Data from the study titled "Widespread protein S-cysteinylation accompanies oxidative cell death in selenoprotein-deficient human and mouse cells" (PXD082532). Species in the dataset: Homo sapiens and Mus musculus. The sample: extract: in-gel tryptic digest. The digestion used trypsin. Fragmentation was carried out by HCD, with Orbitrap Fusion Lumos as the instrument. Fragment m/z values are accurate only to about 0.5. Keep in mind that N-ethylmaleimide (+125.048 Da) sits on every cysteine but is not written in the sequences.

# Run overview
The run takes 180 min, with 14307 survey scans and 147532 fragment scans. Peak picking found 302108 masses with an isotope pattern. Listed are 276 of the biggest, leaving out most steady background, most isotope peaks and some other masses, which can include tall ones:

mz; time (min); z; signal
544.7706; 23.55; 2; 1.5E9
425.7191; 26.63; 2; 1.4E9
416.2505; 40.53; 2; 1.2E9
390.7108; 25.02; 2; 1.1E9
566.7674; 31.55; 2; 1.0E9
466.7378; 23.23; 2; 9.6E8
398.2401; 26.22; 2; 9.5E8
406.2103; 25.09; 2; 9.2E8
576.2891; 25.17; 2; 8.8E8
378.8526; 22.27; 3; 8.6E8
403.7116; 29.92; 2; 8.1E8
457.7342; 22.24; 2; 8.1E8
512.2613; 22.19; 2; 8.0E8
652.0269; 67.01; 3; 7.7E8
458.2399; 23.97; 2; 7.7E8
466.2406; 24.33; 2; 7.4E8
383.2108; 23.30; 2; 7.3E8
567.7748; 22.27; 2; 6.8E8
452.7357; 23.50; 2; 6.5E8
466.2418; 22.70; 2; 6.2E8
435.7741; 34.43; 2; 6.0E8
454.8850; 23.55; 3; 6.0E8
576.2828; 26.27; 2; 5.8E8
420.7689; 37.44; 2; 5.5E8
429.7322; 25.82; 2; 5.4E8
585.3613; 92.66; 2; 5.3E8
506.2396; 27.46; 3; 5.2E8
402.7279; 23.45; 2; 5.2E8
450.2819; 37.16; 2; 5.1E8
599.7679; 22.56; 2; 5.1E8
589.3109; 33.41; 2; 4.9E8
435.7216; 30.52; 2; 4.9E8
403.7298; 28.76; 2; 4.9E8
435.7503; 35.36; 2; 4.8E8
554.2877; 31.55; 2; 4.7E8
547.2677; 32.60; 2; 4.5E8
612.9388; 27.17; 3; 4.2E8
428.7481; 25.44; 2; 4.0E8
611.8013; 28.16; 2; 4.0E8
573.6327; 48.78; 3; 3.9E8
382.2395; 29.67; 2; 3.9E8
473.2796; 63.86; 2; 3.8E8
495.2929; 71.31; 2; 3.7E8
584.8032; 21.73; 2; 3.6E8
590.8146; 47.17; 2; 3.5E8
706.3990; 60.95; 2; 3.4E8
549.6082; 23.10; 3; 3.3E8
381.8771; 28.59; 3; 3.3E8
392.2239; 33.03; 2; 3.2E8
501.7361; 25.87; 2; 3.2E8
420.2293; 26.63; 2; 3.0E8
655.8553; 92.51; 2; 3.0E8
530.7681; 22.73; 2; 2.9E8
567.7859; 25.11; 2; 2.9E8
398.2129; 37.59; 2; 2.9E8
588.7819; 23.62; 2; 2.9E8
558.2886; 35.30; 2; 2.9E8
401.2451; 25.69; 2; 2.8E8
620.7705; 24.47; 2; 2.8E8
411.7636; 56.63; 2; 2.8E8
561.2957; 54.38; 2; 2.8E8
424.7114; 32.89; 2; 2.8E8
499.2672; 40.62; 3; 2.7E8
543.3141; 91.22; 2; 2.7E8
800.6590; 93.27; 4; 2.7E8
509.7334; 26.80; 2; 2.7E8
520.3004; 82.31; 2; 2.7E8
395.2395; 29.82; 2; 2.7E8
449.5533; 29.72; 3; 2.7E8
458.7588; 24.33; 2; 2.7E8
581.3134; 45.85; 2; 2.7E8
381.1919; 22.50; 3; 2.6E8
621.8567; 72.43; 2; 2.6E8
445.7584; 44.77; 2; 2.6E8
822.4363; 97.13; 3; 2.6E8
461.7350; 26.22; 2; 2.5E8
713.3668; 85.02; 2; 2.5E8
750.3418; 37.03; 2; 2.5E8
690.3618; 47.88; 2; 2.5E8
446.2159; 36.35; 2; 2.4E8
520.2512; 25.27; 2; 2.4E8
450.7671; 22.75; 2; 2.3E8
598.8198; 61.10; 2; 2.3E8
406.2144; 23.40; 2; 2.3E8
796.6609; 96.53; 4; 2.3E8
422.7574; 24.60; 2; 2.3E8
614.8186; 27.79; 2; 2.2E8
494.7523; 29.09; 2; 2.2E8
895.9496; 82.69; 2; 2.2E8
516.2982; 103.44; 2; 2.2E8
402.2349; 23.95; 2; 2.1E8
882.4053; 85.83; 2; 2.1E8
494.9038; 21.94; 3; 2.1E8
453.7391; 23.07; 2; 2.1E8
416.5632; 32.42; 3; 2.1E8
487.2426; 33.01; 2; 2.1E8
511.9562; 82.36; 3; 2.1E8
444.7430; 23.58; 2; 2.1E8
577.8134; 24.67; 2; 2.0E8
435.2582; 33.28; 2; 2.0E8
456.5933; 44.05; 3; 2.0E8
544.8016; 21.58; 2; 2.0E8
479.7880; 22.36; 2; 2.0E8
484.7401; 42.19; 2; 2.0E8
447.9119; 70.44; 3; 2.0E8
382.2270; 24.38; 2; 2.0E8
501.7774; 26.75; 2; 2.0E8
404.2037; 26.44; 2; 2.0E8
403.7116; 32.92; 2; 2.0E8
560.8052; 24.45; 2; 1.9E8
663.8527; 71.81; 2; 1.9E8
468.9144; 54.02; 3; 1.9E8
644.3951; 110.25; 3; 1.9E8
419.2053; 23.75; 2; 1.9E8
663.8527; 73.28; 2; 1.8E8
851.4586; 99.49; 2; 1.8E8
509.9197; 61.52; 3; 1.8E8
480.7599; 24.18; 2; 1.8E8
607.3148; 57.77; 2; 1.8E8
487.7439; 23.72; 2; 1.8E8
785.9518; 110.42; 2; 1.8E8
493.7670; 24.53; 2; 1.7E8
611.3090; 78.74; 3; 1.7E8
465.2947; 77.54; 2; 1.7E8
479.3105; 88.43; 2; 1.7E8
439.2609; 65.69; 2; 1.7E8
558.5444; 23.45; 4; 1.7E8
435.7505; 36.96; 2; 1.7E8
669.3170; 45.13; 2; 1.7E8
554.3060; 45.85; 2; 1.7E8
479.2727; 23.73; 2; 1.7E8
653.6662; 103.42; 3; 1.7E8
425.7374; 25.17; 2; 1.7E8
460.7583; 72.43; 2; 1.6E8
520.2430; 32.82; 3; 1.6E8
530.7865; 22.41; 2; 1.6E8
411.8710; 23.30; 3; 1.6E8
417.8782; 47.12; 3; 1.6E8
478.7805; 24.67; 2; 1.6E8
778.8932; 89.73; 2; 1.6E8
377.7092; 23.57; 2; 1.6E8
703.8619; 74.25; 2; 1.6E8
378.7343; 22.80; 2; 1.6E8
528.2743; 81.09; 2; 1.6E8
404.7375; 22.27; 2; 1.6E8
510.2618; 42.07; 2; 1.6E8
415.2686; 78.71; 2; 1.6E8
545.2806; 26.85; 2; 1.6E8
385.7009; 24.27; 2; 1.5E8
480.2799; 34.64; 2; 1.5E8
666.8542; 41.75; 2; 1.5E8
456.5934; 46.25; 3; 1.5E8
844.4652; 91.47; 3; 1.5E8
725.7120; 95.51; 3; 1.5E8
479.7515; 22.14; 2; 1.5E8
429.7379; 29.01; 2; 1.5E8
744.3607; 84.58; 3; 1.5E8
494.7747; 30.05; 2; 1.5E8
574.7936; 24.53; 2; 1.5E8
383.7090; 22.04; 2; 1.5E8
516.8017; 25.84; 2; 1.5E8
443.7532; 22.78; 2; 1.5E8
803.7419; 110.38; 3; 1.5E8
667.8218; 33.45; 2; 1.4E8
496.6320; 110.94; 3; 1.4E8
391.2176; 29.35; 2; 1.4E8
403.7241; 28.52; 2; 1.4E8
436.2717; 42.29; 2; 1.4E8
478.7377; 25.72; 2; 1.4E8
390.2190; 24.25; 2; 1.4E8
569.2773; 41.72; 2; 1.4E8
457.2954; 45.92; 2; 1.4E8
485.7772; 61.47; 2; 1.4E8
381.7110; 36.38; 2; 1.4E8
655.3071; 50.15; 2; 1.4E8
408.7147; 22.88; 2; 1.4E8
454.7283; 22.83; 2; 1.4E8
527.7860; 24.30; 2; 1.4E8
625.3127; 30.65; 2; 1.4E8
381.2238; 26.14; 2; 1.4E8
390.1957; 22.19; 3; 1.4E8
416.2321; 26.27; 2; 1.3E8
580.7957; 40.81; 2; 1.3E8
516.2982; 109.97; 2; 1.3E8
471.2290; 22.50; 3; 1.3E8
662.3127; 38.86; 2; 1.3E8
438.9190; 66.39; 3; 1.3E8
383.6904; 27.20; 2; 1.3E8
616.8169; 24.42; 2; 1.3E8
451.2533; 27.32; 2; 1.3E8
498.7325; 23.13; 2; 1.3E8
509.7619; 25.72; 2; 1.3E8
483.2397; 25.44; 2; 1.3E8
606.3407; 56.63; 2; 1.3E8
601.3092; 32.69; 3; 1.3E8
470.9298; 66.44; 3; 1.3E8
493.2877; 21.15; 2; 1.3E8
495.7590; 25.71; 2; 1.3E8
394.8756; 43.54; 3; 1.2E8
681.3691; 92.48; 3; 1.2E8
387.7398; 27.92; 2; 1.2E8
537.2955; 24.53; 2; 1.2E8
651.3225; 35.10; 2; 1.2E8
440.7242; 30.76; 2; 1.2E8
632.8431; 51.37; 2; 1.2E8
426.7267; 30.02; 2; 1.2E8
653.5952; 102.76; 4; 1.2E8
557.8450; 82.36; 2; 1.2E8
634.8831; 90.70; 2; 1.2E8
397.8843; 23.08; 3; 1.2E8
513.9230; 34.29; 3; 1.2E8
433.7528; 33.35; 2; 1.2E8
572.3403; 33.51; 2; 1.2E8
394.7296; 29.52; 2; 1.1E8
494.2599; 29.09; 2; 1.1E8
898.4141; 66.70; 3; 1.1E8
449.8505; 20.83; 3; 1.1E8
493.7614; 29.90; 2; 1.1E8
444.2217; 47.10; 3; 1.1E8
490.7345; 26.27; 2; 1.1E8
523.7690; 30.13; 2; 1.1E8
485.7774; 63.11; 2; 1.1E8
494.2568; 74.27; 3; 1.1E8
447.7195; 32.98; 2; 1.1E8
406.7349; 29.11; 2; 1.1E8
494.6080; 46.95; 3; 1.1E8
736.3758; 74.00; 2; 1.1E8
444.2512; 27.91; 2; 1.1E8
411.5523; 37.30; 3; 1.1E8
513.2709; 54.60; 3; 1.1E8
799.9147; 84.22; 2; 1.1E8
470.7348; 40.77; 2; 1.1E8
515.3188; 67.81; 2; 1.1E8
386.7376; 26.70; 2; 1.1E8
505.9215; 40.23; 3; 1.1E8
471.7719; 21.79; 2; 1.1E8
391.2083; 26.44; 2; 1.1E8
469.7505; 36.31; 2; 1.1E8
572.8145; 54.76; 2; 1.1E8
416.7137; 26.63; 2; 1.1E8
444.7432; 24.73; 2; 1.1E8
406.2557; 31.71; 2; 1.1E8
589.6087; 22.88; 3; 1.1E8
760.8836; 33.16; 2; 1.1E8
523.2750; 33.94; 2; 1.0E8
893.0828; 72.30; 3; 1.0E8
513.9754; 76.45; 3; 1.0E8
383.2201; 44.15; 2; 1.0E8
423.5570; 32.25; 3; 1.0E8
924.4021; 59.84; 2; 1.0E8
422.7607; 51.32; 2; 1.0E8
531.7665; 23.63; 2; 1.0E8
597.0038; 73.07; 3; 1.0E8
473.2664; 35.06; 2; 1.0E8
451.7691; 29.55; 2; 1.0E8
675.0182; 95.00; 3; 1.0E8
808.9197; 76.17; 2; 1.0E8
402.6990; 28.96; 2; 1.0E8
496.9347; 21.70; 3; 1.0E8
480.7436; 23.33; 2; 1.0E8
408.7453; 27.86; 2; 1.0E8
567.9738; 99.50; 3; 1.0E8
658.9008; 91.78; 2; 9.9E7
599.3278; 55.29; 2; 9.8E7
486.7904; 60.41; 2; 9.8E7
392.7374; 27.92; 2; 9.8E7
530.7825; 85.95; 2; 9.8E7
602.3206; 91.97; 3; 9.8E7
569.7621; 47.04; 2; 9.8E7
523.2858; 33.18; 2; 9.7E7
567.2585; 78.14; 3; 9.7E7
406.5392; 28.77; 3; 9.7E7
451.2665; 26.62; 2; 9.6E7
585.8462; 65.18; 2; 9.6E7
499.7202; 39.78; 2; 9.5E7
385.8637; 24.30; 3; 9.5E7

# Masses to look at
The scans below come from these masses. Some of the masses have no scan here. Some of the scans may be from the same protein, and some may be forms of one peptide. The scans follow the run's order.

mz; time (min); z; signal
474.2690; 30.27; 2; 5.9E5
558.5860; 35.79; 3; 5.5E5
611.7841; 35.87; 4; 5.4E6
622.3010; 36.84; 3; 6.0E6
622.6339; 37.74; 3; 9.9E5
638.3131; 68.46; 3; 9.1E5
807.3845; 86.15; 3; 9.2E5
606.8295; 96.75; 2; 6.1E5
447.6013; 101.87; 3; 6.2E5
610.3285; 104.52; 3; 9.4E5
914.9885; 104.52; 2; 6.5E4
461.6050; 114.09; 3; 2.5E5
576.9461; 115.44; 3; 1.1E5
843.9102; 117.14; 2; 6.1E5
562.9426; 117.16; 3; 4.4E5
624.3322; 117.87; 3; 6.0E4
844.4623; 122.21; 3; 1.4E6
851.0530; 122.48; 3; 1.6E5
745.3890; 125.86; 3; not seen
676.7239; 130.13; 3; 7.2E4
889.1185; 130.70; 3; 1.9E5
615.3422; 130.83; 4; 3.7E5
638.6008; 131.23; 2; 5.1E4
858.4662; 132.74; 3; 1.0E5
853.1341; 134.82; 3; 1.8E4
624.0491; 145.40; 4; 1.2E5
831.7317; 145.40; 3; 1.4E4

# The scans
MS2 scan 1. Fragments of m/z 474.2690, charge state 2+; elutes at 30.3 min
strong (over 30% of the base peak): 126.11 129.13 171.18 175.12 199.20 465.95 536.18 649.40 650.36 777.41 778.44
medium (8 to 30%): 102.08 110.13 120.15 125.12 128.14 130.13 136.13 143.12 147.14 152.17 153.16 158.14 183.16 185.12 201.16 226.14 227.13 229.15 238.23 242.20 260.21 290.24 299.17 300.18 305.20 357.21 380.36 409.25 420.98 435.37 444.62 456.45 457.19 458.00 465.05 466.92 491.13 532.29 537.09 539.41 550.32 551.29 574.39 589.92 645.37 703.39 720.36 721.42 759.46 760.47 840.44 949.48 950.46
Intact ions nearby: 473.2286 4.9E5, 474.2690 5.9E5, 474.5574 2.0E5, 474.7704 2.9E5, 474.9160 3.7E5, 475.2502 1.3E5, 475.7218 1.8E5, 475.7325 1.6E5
What it could be: {"[Acetyl]-KQVEVFR": 0.90}
Peaks accounted for:
mz,ion
649.40,y5
777.41,y6
175.12,y1
171.18,b1
778.44,y6 iso1
650.36,y5 iso1
550.32,y4
532.29,y4-H2O
299.17,b2
305.20,y2-NH3
158.14,y1-NH3
120.15,imm. F
143.12,a1
759.46,y6-H2O
551.29,y4 iso1

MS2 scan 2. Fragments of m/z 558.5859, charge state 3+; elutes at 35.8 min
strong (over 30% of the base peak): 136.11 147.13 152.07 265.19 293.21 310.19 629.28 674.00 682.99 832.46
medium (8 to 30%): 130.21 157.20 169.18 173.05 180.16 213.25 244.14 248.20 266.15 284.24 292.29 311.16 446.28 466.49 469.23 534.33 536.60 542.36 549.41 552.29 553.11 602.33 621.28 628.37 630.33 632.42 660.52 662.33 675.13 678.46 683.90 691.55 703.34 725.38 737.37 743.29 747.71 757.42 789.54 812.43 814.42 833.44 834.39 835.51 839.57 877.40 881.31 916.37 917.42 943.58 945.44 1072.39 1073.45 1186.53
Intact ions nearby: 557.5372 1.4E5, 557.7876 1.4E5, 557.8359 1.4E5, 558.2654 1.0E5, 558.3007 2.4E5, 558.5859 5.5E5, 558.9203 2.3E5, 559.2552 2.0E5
What it could be: {"[Acetyl]-HIGYDDSSKGFDYK": 0.75}
Peaks accounted for:
mz,ion
310.19,y2
152.07,a1
265.19,a2
147.13,y1
136.11,imm. Y
293.21,b2
674.00,b12-H2O²⁺
682.99,b12²⁺
629.28,y5
691.55,y12²⁺
757.42,y6
725.38,b6-H2O
466.49,y8²⁺
180.16,b1
743.29,b6
628.37,b5
213.25,y3²⁺
747.71,y13²⁺

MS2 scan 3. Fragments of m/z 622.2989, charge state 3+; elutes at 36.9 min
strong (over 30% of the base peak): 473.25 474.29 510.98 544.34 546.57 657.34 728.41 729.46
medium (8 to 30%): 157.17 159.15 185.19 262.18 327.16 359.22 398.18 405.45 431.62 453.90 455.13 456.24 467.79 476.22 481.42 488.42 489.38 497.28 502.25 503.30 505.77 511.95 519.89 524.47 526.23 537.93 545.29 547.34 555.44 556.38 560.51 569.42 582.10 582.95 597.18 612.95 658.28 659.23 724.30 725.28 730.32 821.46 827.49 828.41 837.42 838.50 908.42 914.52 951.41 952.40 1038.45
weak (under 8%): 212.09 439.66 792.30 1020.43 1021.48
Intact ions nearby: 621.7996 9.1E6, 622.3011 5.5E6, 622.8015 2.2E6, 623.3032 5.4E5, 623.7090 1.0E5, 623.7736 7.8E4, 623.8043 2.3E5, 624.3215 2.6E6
What it could be: {"CHDKDINSVAIAPNDK": 0.99}
Peaks accounted for:
mz,ion
473.25,y4
728.41,y7
544.34,y5
657.34,y6
729.46,y7 iso1
510.98,b8-H2O²⁺
474.29,y4 iso1
546.57,y15³⁺
519.89,b8²⁺
658.28,y6 iso1
837.42,b6
545.29,y5 iso1
827.49,y8
1038.45,b8
838.50,b6 iso1
724.30,b5
526.23,y5-H2O
914.52,y9
951.41,b7
476.22,b7²⁺
569.42,b9²⁺
359.22,y3-NH3
262.18,y2
1020.43,b8-H2O

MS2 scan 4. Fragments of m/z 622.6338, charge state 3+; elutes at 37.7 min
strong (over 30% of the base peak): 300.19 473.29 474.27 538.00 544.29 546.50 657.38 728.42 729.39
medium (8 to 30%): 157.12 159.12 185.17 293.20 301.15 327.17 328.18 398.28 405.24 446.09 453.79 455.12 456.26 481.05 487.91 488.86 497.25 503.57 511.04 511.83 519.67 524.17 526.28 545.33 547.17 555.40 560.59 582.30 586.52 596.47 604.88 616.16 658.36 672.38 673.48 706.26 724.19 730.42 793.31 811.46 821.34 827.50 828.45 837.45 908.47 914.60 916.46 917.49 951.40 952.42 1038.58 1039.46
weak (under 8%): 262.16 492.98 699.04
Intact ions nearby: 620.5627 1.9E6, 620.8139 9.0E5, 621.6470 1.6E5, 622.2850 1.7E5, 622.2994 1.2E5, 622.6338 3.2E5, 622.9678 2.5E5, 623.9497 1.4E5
What it could be: {"CHDKDINSVAIAPNDK via the M+1 peak": 0.99}
Peaks accounted for:
mz,ion
473.29,y4
728.42,y7
544.29,y5
729.39,y7 iso1
657.38,y6
546.50,y15³⁺
474.27,y4 iso1
951.40,b7
827.50,y8
837.45,b6
658.36,y6 iso1
519.67,b8²⁺
604.88,b10²⁺
952.42,b7 iso1
545.33,y5 iso1
914.60,y9
1038.58,b8
828.45,y8 iso1
1039.46,b8 iso1
706.26,b5-H2O
526.28,y5-H2O
262.16,y2

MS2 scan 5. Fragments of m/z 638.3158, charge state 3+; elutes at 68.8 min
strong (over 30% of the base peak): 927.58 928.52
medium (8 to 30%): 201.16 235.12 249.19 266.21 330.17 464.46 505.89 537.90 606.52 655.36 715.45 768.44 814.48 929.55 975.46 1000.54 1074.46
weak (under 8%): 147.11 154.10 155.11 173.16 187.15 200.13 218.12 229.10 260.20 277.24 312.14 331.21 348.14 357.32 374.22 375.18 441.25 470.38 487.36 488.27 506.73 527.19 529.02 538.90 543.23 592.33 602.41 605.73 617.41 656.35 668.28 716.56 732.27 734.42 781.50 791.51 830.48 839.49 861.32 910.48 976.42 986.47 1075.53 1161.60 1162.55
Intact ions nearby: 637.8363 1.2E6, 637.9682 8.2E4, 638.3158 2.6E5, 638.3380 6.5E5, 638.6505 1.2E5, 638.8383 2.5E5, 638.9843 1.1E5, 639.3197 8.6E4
What it could be: {"DLKPSNLAVNEDCELK": 0.99}
Peaks accounted for:
mz,ion
537.90,y8²⁺
201.16,a2
975.46,y7
768.44,b7
655.36,b6
1074.46,y8
839.49,b8
147.11,y1
1075.53,y8 iso1
260.20,y2
976.42,y7 iso1
617.41,y4
357.32,b3
656.35,b6 iso1
732.27,y5
861.32,y6
229.10,b2

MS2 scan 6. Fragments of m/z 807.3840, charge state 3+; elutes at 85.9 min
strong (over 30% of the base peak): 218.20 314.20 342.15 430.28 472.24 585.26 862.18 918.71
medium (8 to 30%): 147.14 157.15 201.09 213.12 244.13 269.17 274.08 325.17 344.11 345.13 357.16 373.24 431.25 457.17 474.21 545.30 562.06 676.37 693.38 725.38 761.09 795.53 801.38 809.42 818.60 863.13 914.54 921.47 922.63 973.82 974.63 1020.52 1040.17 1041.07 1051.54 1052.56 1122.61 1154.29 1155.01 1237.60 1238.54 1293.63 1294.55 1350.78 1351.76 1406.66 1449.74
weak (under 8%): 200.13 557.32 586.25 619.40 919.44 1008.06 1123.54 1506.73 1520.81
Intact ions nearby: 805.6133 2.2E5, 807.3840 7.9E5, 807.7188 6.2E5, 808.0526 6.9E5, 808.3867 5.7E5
What it could be: {"ICDQISDAVLDAHLQQDPDAK": 0.99}
Peaks accounted for:
mz,ion
430.28,y4
862.18,y16²⁺
314.20,a2
218.20,y2
342.15,b2
918.71,y17²⁺
585.26,b4
1040.17,y19²⁺
1350.78,y12
1237.60,y11
914.54,y8
1122.61,y10
761.09,y14²⁺
1051.54,y9
1154.29,y20²⁺
1351.76,y12 iso1
801.38,y7
201.09,y2-NH3
1238.54,y11 iso1
431.25,y4 iso1
1052.56,y9 iso1
1449.74,y13
545.30,y5
818.60,y15²⁺
725.38,y13²⁺
147.14,y1
457.17,b3
562.06,y10²⁺
809.42,y15-H2O²⁺
1520.81,y14
586.25,b4 iso1
557.32,a4
1506.73,b13
200.13,y2-H2O
619.40,y11²⁺
1123.54,y10 iso1

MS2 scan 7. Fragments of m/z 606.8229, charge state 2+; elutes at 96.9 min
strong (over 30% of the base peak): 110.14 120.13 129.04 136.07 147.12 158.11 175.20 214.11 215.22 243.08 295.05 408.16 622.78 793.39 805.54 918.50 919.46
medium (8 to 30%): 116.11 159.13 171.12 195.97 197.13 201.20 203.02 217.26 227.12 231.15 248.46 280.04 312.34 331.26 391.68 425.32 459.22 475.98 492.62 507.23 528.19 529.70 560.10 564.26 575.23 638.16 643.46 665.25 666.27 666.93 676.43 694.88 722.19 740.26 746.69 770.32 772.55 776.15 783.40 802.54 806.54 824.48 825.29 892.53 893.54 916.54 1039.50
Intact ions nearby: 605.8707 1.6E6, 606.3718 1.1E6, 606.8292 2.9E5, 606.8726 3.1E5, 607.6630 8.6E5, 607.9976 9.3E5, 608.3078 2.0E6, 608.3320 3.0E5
What it could be: {"FM[Oxidation]LETMLALK": 0.99}
Peaks accounted for:
mz,ion
918.50,y8
805.54,y7
408.16,b3
129.04,y1-H2O
919.46,y8 iso1
295.05,b2
147.12,y1
331.26,y3
806.54,y7 iso1
575.23,y5
676.43,y6
638.16,b5

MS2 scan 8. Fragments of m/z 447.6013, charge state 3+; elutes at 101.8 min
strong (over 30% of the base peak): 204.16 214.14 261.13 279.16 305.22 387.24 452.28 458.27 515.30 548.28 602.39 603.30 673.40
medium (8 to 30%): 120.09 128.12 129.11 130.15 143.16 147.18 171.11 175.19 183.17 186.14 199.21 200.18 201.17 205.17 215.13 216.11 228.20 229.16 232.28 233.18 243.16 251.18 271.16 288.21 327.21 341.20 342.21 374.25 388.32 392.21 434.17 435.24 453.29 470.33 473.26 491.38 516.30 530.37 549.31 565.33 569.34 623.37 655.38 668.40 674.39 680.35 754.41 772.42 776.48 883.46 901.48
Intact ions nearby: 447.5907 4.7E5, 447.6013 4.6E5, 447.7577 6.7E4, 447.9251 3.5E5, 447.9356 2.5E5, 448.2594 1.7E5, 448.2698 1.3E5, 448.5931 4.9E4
What it could be: {"VNILEVASGAVLR": 0.99}
Peaks accounted for:
mz,ion
602.39,y6
515.30,y5
673.40,y7
214.14,b2
387.24,y3
458.27,y4
603.30,y6 iso1
288.21,y2
175.19,y1
516.30,y5 iso1
569.34,b5
327.21,b3
674.39,y7 iso1
186.14,a2
883.46,b9
668.40,b6
271.16,y2-NH3
388.32,y3 iso1
772.42,y8
901.48,y9

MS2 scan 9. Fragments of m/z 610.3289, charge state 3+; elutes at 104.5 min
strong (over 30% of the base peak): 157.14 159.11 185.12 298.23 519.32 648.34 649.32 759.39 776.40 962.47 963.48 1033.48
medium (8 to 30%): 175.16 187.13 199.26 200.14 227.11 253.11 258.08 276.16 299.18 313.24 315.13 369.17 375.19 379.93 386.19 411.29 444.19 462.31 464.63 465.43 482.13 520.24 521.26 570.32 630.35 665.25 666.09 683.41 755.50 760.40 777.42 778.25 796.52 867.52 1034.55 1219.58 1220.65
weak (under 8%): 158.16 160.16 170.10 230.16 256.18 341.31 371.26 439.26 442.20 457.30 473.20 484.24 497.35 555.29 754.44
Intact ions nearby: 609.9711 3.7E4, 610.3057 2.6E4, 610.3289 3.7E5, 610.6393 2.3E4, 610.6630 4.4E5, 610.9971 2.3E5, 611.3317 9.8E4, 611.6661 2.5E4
What it could be: {"ALLLAQWAWQEGSVTR": 0.99}
Peaks accounted for:
mz,ion
648.34,y6
159.11,imm. W
519.32,y5
776.40,y7
962.47,y8
185.12,b2
157.14,a2 or y1-H2O
298.23,b3
1033.48,y9
963.48,y8 iso1
649.32,y6 iso1
759.39,y7-NH3
258.08,y2-H2O
1034.55,y9 iso1
520.24,y5 iso1
1219.58,y10
482.13,y8²⁺
867.52,b8
175.16,y1
1220.65,y10 iso1
411.29,b4
462.31,y4
796.52,b7
760.40,y7-NH3 iso1
375.19,y3
276.16,y2
630.35,y6-H2O

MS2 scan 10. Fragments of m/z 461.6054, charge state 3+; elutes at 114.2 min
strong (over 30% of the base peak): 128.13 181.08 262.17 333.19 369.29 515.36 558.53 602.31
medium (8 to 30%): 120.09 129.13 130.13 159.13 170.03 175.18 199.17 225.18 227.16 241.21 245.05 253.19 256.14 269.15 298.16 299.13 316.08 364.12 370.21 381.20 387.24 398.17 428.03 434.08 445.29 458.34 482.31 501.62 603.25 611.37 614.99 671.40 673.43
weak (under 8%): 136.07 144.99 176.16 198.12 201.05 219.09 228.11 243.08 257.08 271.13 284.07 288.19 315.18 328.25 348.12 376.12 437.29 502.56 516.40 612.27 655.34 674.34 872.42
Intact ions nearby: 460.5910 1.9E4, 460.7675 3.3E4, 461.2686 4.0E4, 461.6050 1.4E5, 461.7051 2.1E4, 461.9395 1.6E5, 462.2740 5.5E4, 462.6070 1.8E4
Compared with scan 8, the neutral mass is about 42.01 Da heavier. Recurring here: that scan's y1, y2, y3, y4, y5, y6 and y7. Shifted by that mass: scan 8's b2 to 256.14, b5 to 611.37.
What it could be: {"[Acetyl]-VNILEVASGAVLR": 0.90}
Peaks accounted for:
mz,ion
602.31,y6
515.36,y5
369.29,b3 or y3-H2O
256.14,b2
175.18,y1
603.25,y6 iso1
482.31,b4
387.24,y3
611.37,b5
458.34,y4
673.43,y7
288.19,y2
271.13,y2-NH3
328.25,y7-H2O²⁺
516.40,y5 iso1
612.27,b5 iso1

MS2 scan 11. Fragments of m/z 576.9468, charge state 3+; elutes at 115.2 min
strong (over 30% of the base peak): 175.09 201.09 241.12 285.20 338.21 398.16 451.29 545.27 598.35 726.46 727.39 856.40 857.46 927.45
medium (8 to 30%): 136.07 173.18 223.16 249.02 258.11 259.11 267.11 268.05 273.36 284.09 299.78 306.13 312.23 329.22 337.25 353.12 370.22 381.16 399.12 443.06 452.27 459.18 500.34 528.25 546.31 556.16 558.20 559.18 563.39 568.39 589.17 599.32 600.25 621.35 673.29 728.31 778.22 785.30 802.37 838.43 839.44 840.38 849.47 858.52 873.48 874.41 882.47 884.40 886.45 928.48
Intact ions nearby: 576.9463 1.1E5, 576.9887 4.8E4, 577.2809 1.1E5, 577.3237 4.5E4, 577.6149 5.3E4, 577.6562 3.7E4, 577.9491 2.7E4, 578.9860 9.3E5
What it could be: {"[Acetyl]-QNLFQEAEEFLYR": 0.85}
Peaks accounted for:
mz,ion
727.39,y5
598.35,y4
856.40,y6
398.16,b3
338.21,y2
451.29,y3
927.45,y7
175.09,y1
857.46,y6 iso1
545.27,b4
285.20,b2
802.37,b6
599.32,y4 iso1
673.29,b5
268.05,b2-NH3
399.12,b3 iso1
299.78,y4²⁺
928.48,y7 iso1
728.31,y5 iso1
873.48,b7
381.16,b3-NH3
267.11,b2-H2O
528.25,b4-NH3
370.22,a3
874.41,b7 iso1
136.07,imm. Y
452.27,y3 iso1

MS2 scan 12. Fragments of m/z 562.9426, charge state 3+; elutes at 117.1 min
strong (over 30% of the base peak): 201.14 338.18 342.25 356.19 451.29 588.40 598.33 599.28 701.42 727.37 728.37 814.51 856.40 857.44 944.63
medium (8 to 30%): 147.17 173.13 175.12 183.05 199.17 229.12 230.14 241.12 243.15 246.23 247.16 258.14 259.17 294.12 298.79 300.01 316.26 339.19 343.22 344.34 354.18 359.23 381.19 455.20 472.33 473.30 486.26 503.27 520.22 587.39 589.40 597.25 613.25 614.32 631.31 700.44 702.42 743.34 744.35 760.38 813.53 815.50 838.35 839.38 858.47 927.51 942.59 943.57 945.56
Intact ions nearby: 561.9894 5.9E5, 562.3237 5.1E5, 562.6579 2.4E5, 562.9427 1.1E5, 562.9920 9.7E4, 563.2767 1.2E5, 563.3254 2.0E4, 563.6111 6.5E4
Compared with scan 11, the neutral mass is about 42.01 Da lighter. The peaks in common include scan 11's y1, y2, y3, y4, y5, y6 and y7. Moved by the same mass: scan 11's b2 to 243.15, b3 to 356.19, b4 to 503.27, b5 to 631.31, b6 to 760.38.
What it could be: {"QNLFQEAEEFLYR": 0.99}
Peaks accounted for:
mz,ion
598.33,y4
727.37,y5
856.40,y6
338.18,y2
451.29,y3
728.37,y5 iso1
599.28,y4 iso1
356.19,b3
175.12,y1
503.27,b4
927.51,y7
760.38,b6
243.15,b2
631.31,b5
614.32,b5-NH3
486.26,b4-NH3

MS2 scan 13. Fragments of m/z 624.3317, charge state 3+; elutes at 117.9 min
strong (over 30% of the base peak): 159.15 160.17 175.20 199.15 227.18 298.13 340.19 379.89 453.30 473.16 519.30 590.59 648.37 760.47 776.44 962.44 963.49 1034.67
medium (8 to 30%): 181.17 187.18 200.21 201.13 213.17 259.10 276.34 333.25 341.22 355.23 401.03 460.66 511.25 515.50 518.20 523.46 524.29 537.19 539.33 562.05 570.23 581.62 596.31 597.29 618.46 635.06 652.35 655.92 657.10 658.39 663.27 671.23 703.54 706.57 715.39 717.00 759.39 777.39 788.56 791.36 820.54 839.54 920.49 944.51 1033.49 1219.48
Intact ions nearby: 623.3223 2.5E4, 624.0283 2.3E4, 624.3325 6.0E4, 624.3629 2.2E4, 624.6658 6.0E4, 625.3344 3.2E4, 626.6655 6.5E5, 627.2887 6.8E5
Compared with scan 9, this peptide measures about 42.01 Da heavier. Shared peaks include that scan's y1, y5, y6, y7, y8, y9 and y10. Moved by the same mass: scan 9's b2 to 227.18, b3 to 340.19, b4 to 453.30.
What it could be: {"[Acetyl]-ALLLAQWAWQEGSVTR": 0.90}
Peaks accounted for:
mz,ion
227.18,b2
962.44,y8
159.15,imm. W
776.44,y7
199.15,a2
648.37,y6
340.19,b3
519.30,y5
453.30,b4
963.49,y8 iso1
175.20,y1
759.39,y7-NH3
618.46,p-H2O³⁺
1219.48,y10
1033.49,y9
652.35,b6
259.10,y2-NH3
777.39,y7 iso1
539.33,b9-H2O²⁺
820.54,b7-H2O

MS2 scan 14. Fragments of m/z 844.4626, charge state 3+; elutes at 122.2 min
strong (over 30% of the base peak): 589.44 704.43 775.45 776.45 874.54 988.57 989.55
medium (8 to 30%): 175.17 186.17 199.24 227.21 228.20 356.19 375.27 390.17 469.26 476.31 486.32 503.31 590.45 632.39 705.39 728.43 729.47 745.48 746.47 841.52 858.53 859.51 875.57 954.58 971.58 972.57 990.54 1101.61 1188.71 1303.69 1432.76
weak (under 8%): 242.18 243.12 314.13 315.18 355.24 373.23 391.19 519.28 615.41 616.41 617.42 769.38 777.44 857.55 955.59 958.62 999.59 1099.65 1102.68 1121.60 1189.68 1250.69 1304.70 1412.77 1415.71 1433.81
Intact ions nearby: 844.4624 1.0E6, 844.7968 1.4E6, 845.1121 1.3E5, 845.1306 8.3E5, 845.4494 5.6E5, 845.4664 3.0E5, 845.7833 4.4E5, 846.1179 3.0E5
What it could be: {"IIYLNQLLQEDSLNVADLTSLR": 0.99}
Peaks accounted for:
mz,ion
775.45,y7
988.57,y9
776.45,y7 iso1
704.43,y6
874.54,y8
989.55,y9 iso1
589.44,y5
227.21,b2
199.24,a2
745.48,b6
858.53,b7
971.58,b8
390.17,b3
476.31,y4
375.27,y3
841.52,b7-NH3
728.43,b6-NH3
875.57,y8 iso1
705.39,y6 iso1
1101.61,y10
1432.76,y13
859.51,b7 iso1
746.47,b6 iso1
1188.71,y11
954.58,b8-NH3
1303.69,y12
590.45,y5 iso1
972.57,b8 iso1
175.17,y1
503.31,b4
955.59,b8-NH3 iso1
1433.81,y13 iso1
1099.65,b9
1304.70,y12 iso1
857.55,y8-NH3
617.42,b5
1415.71,y13-NH3
1189.68,y11 iso1
1102.68,y10 iso1
1412.77,b12-H2O

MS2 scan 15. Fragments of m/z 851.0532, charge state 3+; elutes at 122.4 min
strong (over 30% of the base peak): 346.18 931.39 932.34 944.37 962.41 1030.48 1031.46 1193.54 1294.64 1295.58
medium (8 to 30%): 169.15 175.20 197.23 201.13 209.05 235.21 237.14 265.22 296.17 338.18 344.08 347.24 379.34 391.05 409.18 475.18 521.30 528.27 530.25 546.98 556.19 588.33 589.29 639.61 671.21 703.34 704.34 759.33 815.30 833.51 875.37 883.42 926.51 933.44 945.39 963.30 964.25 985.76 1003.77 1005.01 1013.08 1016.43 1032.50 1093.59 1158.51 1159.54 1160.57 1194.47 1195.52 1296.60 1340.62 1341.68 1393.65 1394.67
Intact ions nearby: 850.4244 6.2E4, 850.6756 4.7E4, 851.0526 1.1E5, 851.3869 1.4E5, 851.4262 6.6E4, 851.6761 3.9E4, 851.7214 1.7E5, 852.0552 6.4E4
What it could be: {"EPEAFDWSPVVTYVCDLEGNR": 0.99}
Peaks accounted for:
mz,ion
1030.48,y8
931.39,y7
1031.46,y8 iso1
944.37,b8-H2O
962.41,b8
932.34,y7 iso1
1193.54,y9
1294.64,y10
346.18,y3
1295.58,y10 iso1
703.34,y6
588.33,y5
1194.47,y9 iso1
963.30,b8 iso1
1158.51,b10
475.18,y4
338.18,b3-H2O
1393.65,y11
556.19,b5-H2O
1159.54,b10 iso1
409.18,b4-H2O
945.39,b8-H2O iso1
704.34,y6 iso1
875.37,b7
1394.67,y11 iso1
175.20,y1
1340.62,b12-H2O
209.05,b2-H2O

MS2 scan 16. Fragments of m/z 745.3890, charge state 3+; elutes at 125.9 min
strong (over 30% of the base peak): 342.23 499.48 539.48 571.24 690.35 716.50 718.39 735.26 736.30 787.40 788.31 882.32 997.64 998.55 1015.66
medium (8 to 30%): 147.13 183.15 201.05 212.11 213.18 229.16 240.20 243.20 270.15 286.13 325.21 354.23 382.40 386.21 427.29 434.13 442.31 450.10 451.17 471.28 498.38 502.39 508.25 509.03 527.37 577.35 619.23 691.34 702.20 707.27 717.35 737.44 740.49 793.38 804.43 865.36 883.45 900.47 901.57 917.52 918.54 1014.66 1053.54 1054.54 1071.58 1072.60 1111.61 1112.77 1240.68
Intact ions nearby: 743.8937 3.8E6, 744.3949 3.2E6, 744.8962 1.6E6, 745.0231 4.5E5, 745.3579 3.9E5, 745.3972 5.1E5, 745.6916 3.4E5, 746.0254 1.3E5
What it could be: {"[Acetyl]-M[Oxidation]NFANVFIGANPLAVDLLEK": 0.30}
Peaks accounted for:
mz,ion
735.26,b6
997.64,y9
882.32,b7
499.48,y9²⁺
787.40,y7
716.50,y6
998.55,y9 iso1
502.39,y4
900.47,y8
451.17,b3
1111.61,y10
619.23,b11²⁺ or b5-NH3
707.27,a6
286.13,b2-H2O
147.13,y1
434.13,b3-NH3

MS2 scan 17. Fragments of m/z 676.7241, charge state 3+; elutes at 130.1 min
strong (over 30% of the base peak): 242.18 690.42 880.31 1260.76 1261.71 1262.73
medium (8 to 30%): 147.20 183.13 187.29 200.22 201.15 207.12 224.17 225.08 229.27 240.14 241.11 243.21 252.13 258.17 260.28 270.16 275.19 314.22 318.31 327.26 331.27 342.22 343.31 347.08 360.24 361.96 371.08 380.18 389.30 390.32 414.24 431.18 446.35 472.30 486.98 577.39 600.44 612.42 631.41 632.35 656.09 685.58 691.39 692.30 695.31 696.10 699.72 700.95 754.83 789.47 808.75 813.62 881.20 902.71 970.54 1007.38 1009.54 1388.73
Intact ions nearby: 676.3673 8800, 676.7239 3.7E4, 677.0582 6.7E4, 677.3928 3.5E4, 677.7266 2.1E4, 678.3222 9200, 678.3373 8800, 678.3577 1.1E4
What it could be: {"[Acetyl]-NLGSLLKPGGFLVIMDALK": 0.85}
Peaks accounted for:
mz,ion
1260.76,y12
242.18,a2
880.31,y17²⁺
1261.71,y12 iso1
690.42,y6
789.47,y7
147.20,y1
270.16,b2
331.27,y3
902.71,y8
327.26,b3
446.35,y4
691.39,y6 iso1
695.31,y13²⁺
577.39,y5
1388.73,y13
414.24,b4
252.13,b2-H2O
260.28,y2

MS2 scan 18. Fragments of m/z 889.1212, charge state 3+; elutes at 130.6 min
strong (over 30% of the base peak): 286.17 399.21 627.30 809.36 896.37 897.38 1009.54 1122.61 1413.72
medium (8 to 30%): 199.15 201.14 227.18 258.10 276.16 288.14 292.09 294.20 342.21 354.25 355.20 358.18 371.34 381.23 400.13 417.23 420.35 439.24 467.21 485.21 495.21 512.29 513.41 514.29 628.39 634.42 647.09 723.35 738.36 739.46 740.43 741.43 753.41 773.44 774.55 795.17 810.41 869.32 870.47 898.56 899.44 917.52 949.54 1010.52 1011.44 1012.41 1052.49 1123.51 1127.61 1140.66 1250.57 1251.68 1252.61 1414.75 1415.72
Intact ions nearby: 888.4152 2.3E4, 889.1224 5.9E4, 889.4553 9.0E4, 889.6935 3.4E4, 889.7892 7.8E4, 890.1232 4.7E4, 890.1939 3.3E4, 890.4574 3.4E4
What it could be: {"GDLLIDIGSGPTIYQLLSACESFK": 0.99}
Peaks accounted for:
mz,ion
896.37,y7
1009.54,y8
399.21,b4
286.17,b3
897.38,y7 iso1
1413.72,y11
1122.61,y9
809.36,y6
627.30,b6
1123.51,y9 iso1
1414.75,y11 iso1
1010.52,y8 iso1
738.36,y5
740.43,b7
381.23,y3
810.41,y6 iso1
294.20,y2
1250.57,y10
1252.61,b13
512.29,b5
400.13,b4 iso1
628.39,b6 iso1
739.46,y5 iso1
1251.68,y10 iso1
276.16,y2-H2O
258.10,a3

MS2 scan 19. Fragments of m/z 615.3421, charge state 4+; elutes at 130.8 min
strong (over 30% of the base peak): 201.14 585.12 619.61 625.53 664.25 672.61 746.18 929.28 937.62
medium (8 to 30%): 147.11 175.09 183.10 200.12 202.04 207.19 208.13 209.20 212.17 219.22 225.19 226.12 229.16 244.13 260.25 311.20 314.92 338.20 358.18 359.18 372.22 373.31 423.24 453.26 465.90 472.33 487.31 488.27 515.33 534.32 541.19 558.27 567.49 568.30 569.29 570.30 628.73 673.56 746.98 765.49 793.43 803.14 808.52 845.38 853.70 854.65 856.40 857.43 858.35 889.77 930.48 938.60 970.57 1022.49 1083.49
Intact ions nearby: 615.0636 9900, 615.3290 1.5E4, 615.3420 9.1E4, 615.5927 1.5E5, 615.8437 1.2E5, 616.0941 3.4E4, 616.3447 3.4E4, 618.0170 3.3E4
What it could be: {"DLENLPATNFSNLVHLVAHLLK": 0.99}
Peaks accounted for:
mz,ion
201.14,a2
672.61,y12²⁺
585.12,b5
664.25,b6-H2O
746.18,y13²⁺
625.53,y17³⁺
937.62,y17²⁺
147.11,y1
803.14,y14²⁺
229.16,b2
472.33,b4
373.31,y3
465.90,y8²⁺
853.70,y15²⁺
260.25,y2
793.43,y7
358.18,b3

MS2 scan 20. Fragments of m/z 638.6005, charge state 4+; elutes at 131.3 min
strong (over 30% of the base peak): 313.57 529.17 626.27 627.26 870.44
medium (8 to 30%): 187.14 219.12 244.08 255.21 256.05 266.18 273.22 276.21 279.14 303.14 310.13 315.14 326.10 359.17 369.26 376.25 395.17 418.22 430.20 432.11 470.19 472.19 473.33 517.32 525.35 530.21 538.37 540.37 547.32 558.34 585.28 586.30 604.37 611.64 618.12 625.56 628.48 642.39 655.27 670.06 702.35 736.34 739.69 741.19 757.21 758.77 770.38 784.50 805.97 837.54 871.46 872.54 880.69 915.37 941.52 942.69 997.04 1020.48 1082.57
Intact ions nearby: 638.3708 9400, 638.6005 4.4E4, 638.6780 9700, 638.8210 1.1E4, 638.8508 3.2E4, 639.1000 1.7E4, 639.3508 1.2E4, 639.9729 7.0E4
What it could be: no reliable match

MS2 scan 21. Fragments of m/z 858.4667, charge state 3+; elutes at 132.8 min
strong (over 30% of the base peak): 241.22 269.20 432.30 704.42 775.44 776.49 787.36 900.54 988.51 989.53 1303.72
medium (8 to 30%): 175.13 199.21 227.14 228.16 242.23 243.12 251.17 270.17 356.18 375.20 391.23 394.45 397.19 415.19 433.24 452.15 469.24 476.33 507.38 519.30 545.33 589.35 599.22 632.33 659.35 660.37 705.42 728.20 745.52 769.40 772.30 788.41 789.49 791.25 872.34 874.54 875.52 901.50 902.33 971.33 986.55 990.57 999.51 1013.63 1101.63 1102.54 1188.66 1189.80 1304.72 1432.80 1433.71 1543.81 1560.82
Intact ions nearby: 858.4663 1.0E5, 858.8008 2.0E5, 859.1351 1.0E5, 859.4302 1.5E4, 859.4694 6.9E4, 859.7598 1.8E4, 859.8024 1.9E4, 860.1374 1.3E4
Against scan 14, this peptide measures about 42.01 Da heavier. The peaks in common include that scan's y6, y7, y8, y9, y10, y11, y12 and y13. Shifted by that mass: scan 14's b2 to 269.20, b3 to 432.30, b4 to 545.33, b5 to 659.35, b6 to 787.36.
What it could be: {"[Acetyl]-IIYLNQLLQEDSLNVADLTSLR": 0.85}
Peaks accounted for:
mz,ion
775.44,y7
988.51,y9
241.22,a2
787.36,b6
269.20,b2
432.30,b3
704.42,y6
776.49,y7 iso1
900.54,b7
989.53,y9 iso1
1303.72,y12
901.50,b7 iso1
788.41,b6 iso1
589.35,y5
545.33,b4
1304.72,y12 iso1
476.33,y4
874.54,y8
175.13,y1
375.20,y3
251.17,b2-H2O
1432.80,y13
1013.63,b8
659.35,b5
1101.63,y10
433.24,b3 iso1
705.42,y6 iso1
1188.66,y11
1433.71,y13 iso1
769.40,b6-H2O
1560.82,y14
1543.81,y14-NH3
1102.54,y10 iso1

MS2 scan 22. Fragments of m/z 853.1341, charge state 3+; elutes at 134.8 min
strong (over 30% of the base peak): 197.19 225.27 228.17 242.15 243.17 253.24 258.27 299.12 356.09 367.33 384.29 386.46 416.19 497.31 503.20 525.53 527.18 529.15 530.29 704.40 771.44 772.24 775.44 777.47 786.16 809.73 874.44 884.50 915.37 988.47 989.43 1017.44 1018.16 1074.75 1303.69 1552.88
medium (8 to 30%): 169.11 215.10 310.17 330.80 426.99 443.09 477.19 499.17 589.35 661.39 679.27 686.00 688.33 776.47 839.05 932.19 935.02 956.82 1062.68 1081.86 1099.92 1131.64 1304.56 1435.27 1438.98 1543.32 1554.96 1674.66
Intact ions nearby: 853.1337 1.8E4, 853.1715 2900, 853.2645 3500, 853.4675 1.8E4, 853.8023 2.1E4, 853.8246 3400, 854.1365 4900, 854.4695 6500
Compared with scan 14, the neutral mass is about 26.01 Da heavier. The peaks in common include scan 14's y5, y6, y7, y8, y9 and y12. Moved by the same mass: scan 14's b2 to 253.24, b3 to 416.19, b6 to 771.44, b7 to 884.50.
What it could be: {"[Delta:H(2)C(2)]-IIYLNQLLQEDSLNVADLTSLR": 0.85}
Peaks accounted for:
mz,ion
771.44,b6
225.27,a2
988.47,y9
775.44,y7
704.40,y6
884.50,b7
416.19,b3
1303.69,y12
253.24,b2
874.44,y8
989.43,y9 iso1
772.24,b6 iso1
776.47,y7 iso1
1062.68,y19-H2O²⁺
589.35,y5
1304.56,y12 iso1

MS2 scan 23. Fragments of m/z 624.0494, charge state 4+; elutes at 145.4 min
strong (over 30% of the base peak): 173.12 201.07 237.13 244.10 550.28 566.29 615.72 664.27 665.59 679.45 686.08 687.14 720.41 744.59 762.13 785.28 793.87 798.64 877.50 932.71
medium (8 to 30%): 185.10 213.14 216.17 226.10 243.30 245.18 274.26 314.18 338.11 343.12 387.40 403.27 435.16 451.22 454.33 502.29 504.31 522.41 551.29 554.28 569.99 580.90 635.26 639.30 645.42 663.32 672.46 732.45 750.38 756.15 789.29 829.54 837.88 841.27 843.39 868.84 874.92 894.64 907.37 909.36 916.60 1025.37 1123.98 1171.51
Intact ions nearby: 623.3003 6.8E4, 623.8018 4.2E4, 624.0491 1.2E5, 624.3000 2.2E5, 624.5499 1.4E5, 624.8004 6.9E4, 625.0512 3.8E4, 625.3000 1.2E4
What it could be: {"VHTIVISVQHDEEVCLDEM[Oxidation]R": 0.99}
Peaks accounted for:
mz,ion
550.28,b5
744.59,b13²⁺
615.72,b11²⁺
566.29,y4
679.45,y5
237.13,b2
793.87,b14²⁺
798.64,y19³⁺
750.38,b7
663.32,b6
732.45,b7-H2O
907.37,y6
645.42,b6-H2O
226.10,b4²⁺ or y3²⁺
454.33,y6²⁺
551.29,b5 iso1
451.22,y3 or b4
338.11,b3

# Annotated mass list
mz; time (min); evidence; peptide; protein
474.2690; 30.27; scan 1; [Acetyl]-KQVEVFR; PSME2
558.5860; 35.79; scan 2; [Acetyl]-HIGYDDSSKGFDYK (uncertain); MAT2A, if the peptide is right
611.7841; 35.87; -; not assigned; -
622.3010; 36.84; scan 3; CHDKDINSVAIAPNDK; TBL3
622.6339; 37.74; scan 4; CHDKDINSVAIAPNDK via the M+1 peak; TBL3
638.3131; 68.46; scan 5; DLKPSNLAVNEDCELK; MAPK14
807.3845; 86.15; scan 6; ICDQISDAVLDAHLQQDPDAK; MAT2A
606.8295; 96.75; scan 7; FM[Oxidation]LETMLALK; NOM1
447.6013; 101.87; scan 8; VNILEVASGAVLR; TBL3
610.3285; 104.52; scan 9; ALLLAQWAWQEGSVTR; TBL3
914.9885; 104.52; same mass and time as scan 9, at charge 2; ALLLAQWAWQEGSVTR; TBL3
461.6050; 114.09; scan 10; [Acetyl]-VNILEVASGAVLR; TBL3
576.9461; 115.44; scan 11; [Acetyl]-QNLFQEAEEFLYR; PSME2
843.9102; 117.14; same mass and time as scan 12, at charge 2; QNLFQEAEEFLYR; PSME2
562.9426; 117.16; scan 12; QNLFQEAEEFLYR; PSME2
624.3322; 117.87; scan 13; [Acetyl]-ALLLAQWAWQEGSVTR; TBL3
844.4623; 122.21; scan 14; IIYLNQLLQEDSLNVADLTSLR; PSME2
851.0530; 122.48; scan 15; EPEAFDWSPVVTYVCDLEGNR; NNMT
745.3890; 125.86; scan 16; [Acetyl]-M[Oxidation]NFANVFIGANPLAVDLLEK (only a guess); MAPK14, if the peptide is right
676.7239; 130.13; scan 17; [Acetyl]-NLGSLLKPGGFLVIMDALK; NNMT
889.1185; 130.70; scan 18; GDLLIDIGSGPTIYQLLSACESFK; NNMT
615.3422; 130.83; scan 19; DLENLPATNFSNLVHLVAHLLK; NOM1
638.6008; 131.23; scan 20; not assigned; -
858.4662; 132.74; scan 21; [Acetyl]-IIYLNQLLQEDSLNVADLTSLR; PSME2
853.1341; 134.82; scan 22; [Delta:H(2)C(2)]-IIYLNQLLQEDSLNVADLTSLR; PSME2
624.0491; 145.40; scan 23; VHTIVISVQHDEEVCLDEM[Oxidation]R; MAT2A
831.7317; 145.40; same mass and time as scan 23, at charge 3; VHTIVISVQHDEEVCLDEM[Oxidation]R; MAT2A

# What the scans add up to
- Scans 1, 11, 12, 14, 21 and 22: 3 peptides of Proteasome activator complex subunit 2 (PSME2, Q9UL46, Homo sapiens). These scans cover residues 15-34 and 40-61 of its 239 residues.
- Scans 3, 4, 8, 9, 10 and 13: 3 peptides of Transducin beta-like protein 3 (TBL3, Q12788, Homo sapiens). These scans cover residues 47-59, 87-102 and 477-492 of its 808 residues.
- Scans 6 and 23: 2 peptides of S-adenosylmethionine synthase isoform type-2 (MAT2A, P31153, Homo sapiens). These scans cover residues 33-53 and 200-219 of its 395 residues. Scan 2 may belong here too.
- Scans 7 and 19: 2 peptides of Nucleolar MIF4G domain-containing protein 1 (NOM1, Q5C9Z4, Homo sapiens). These scans cover residues 547-556 and 735-756 of its 860 residues.
- Scans 15, 17 and 18: 3 peptides of Nicotinamide N-methyltransferase (NNMT, P40261, Homo sapiens). These scans cover residues 56-79, 101-121 and 182-200 of its 264 residues.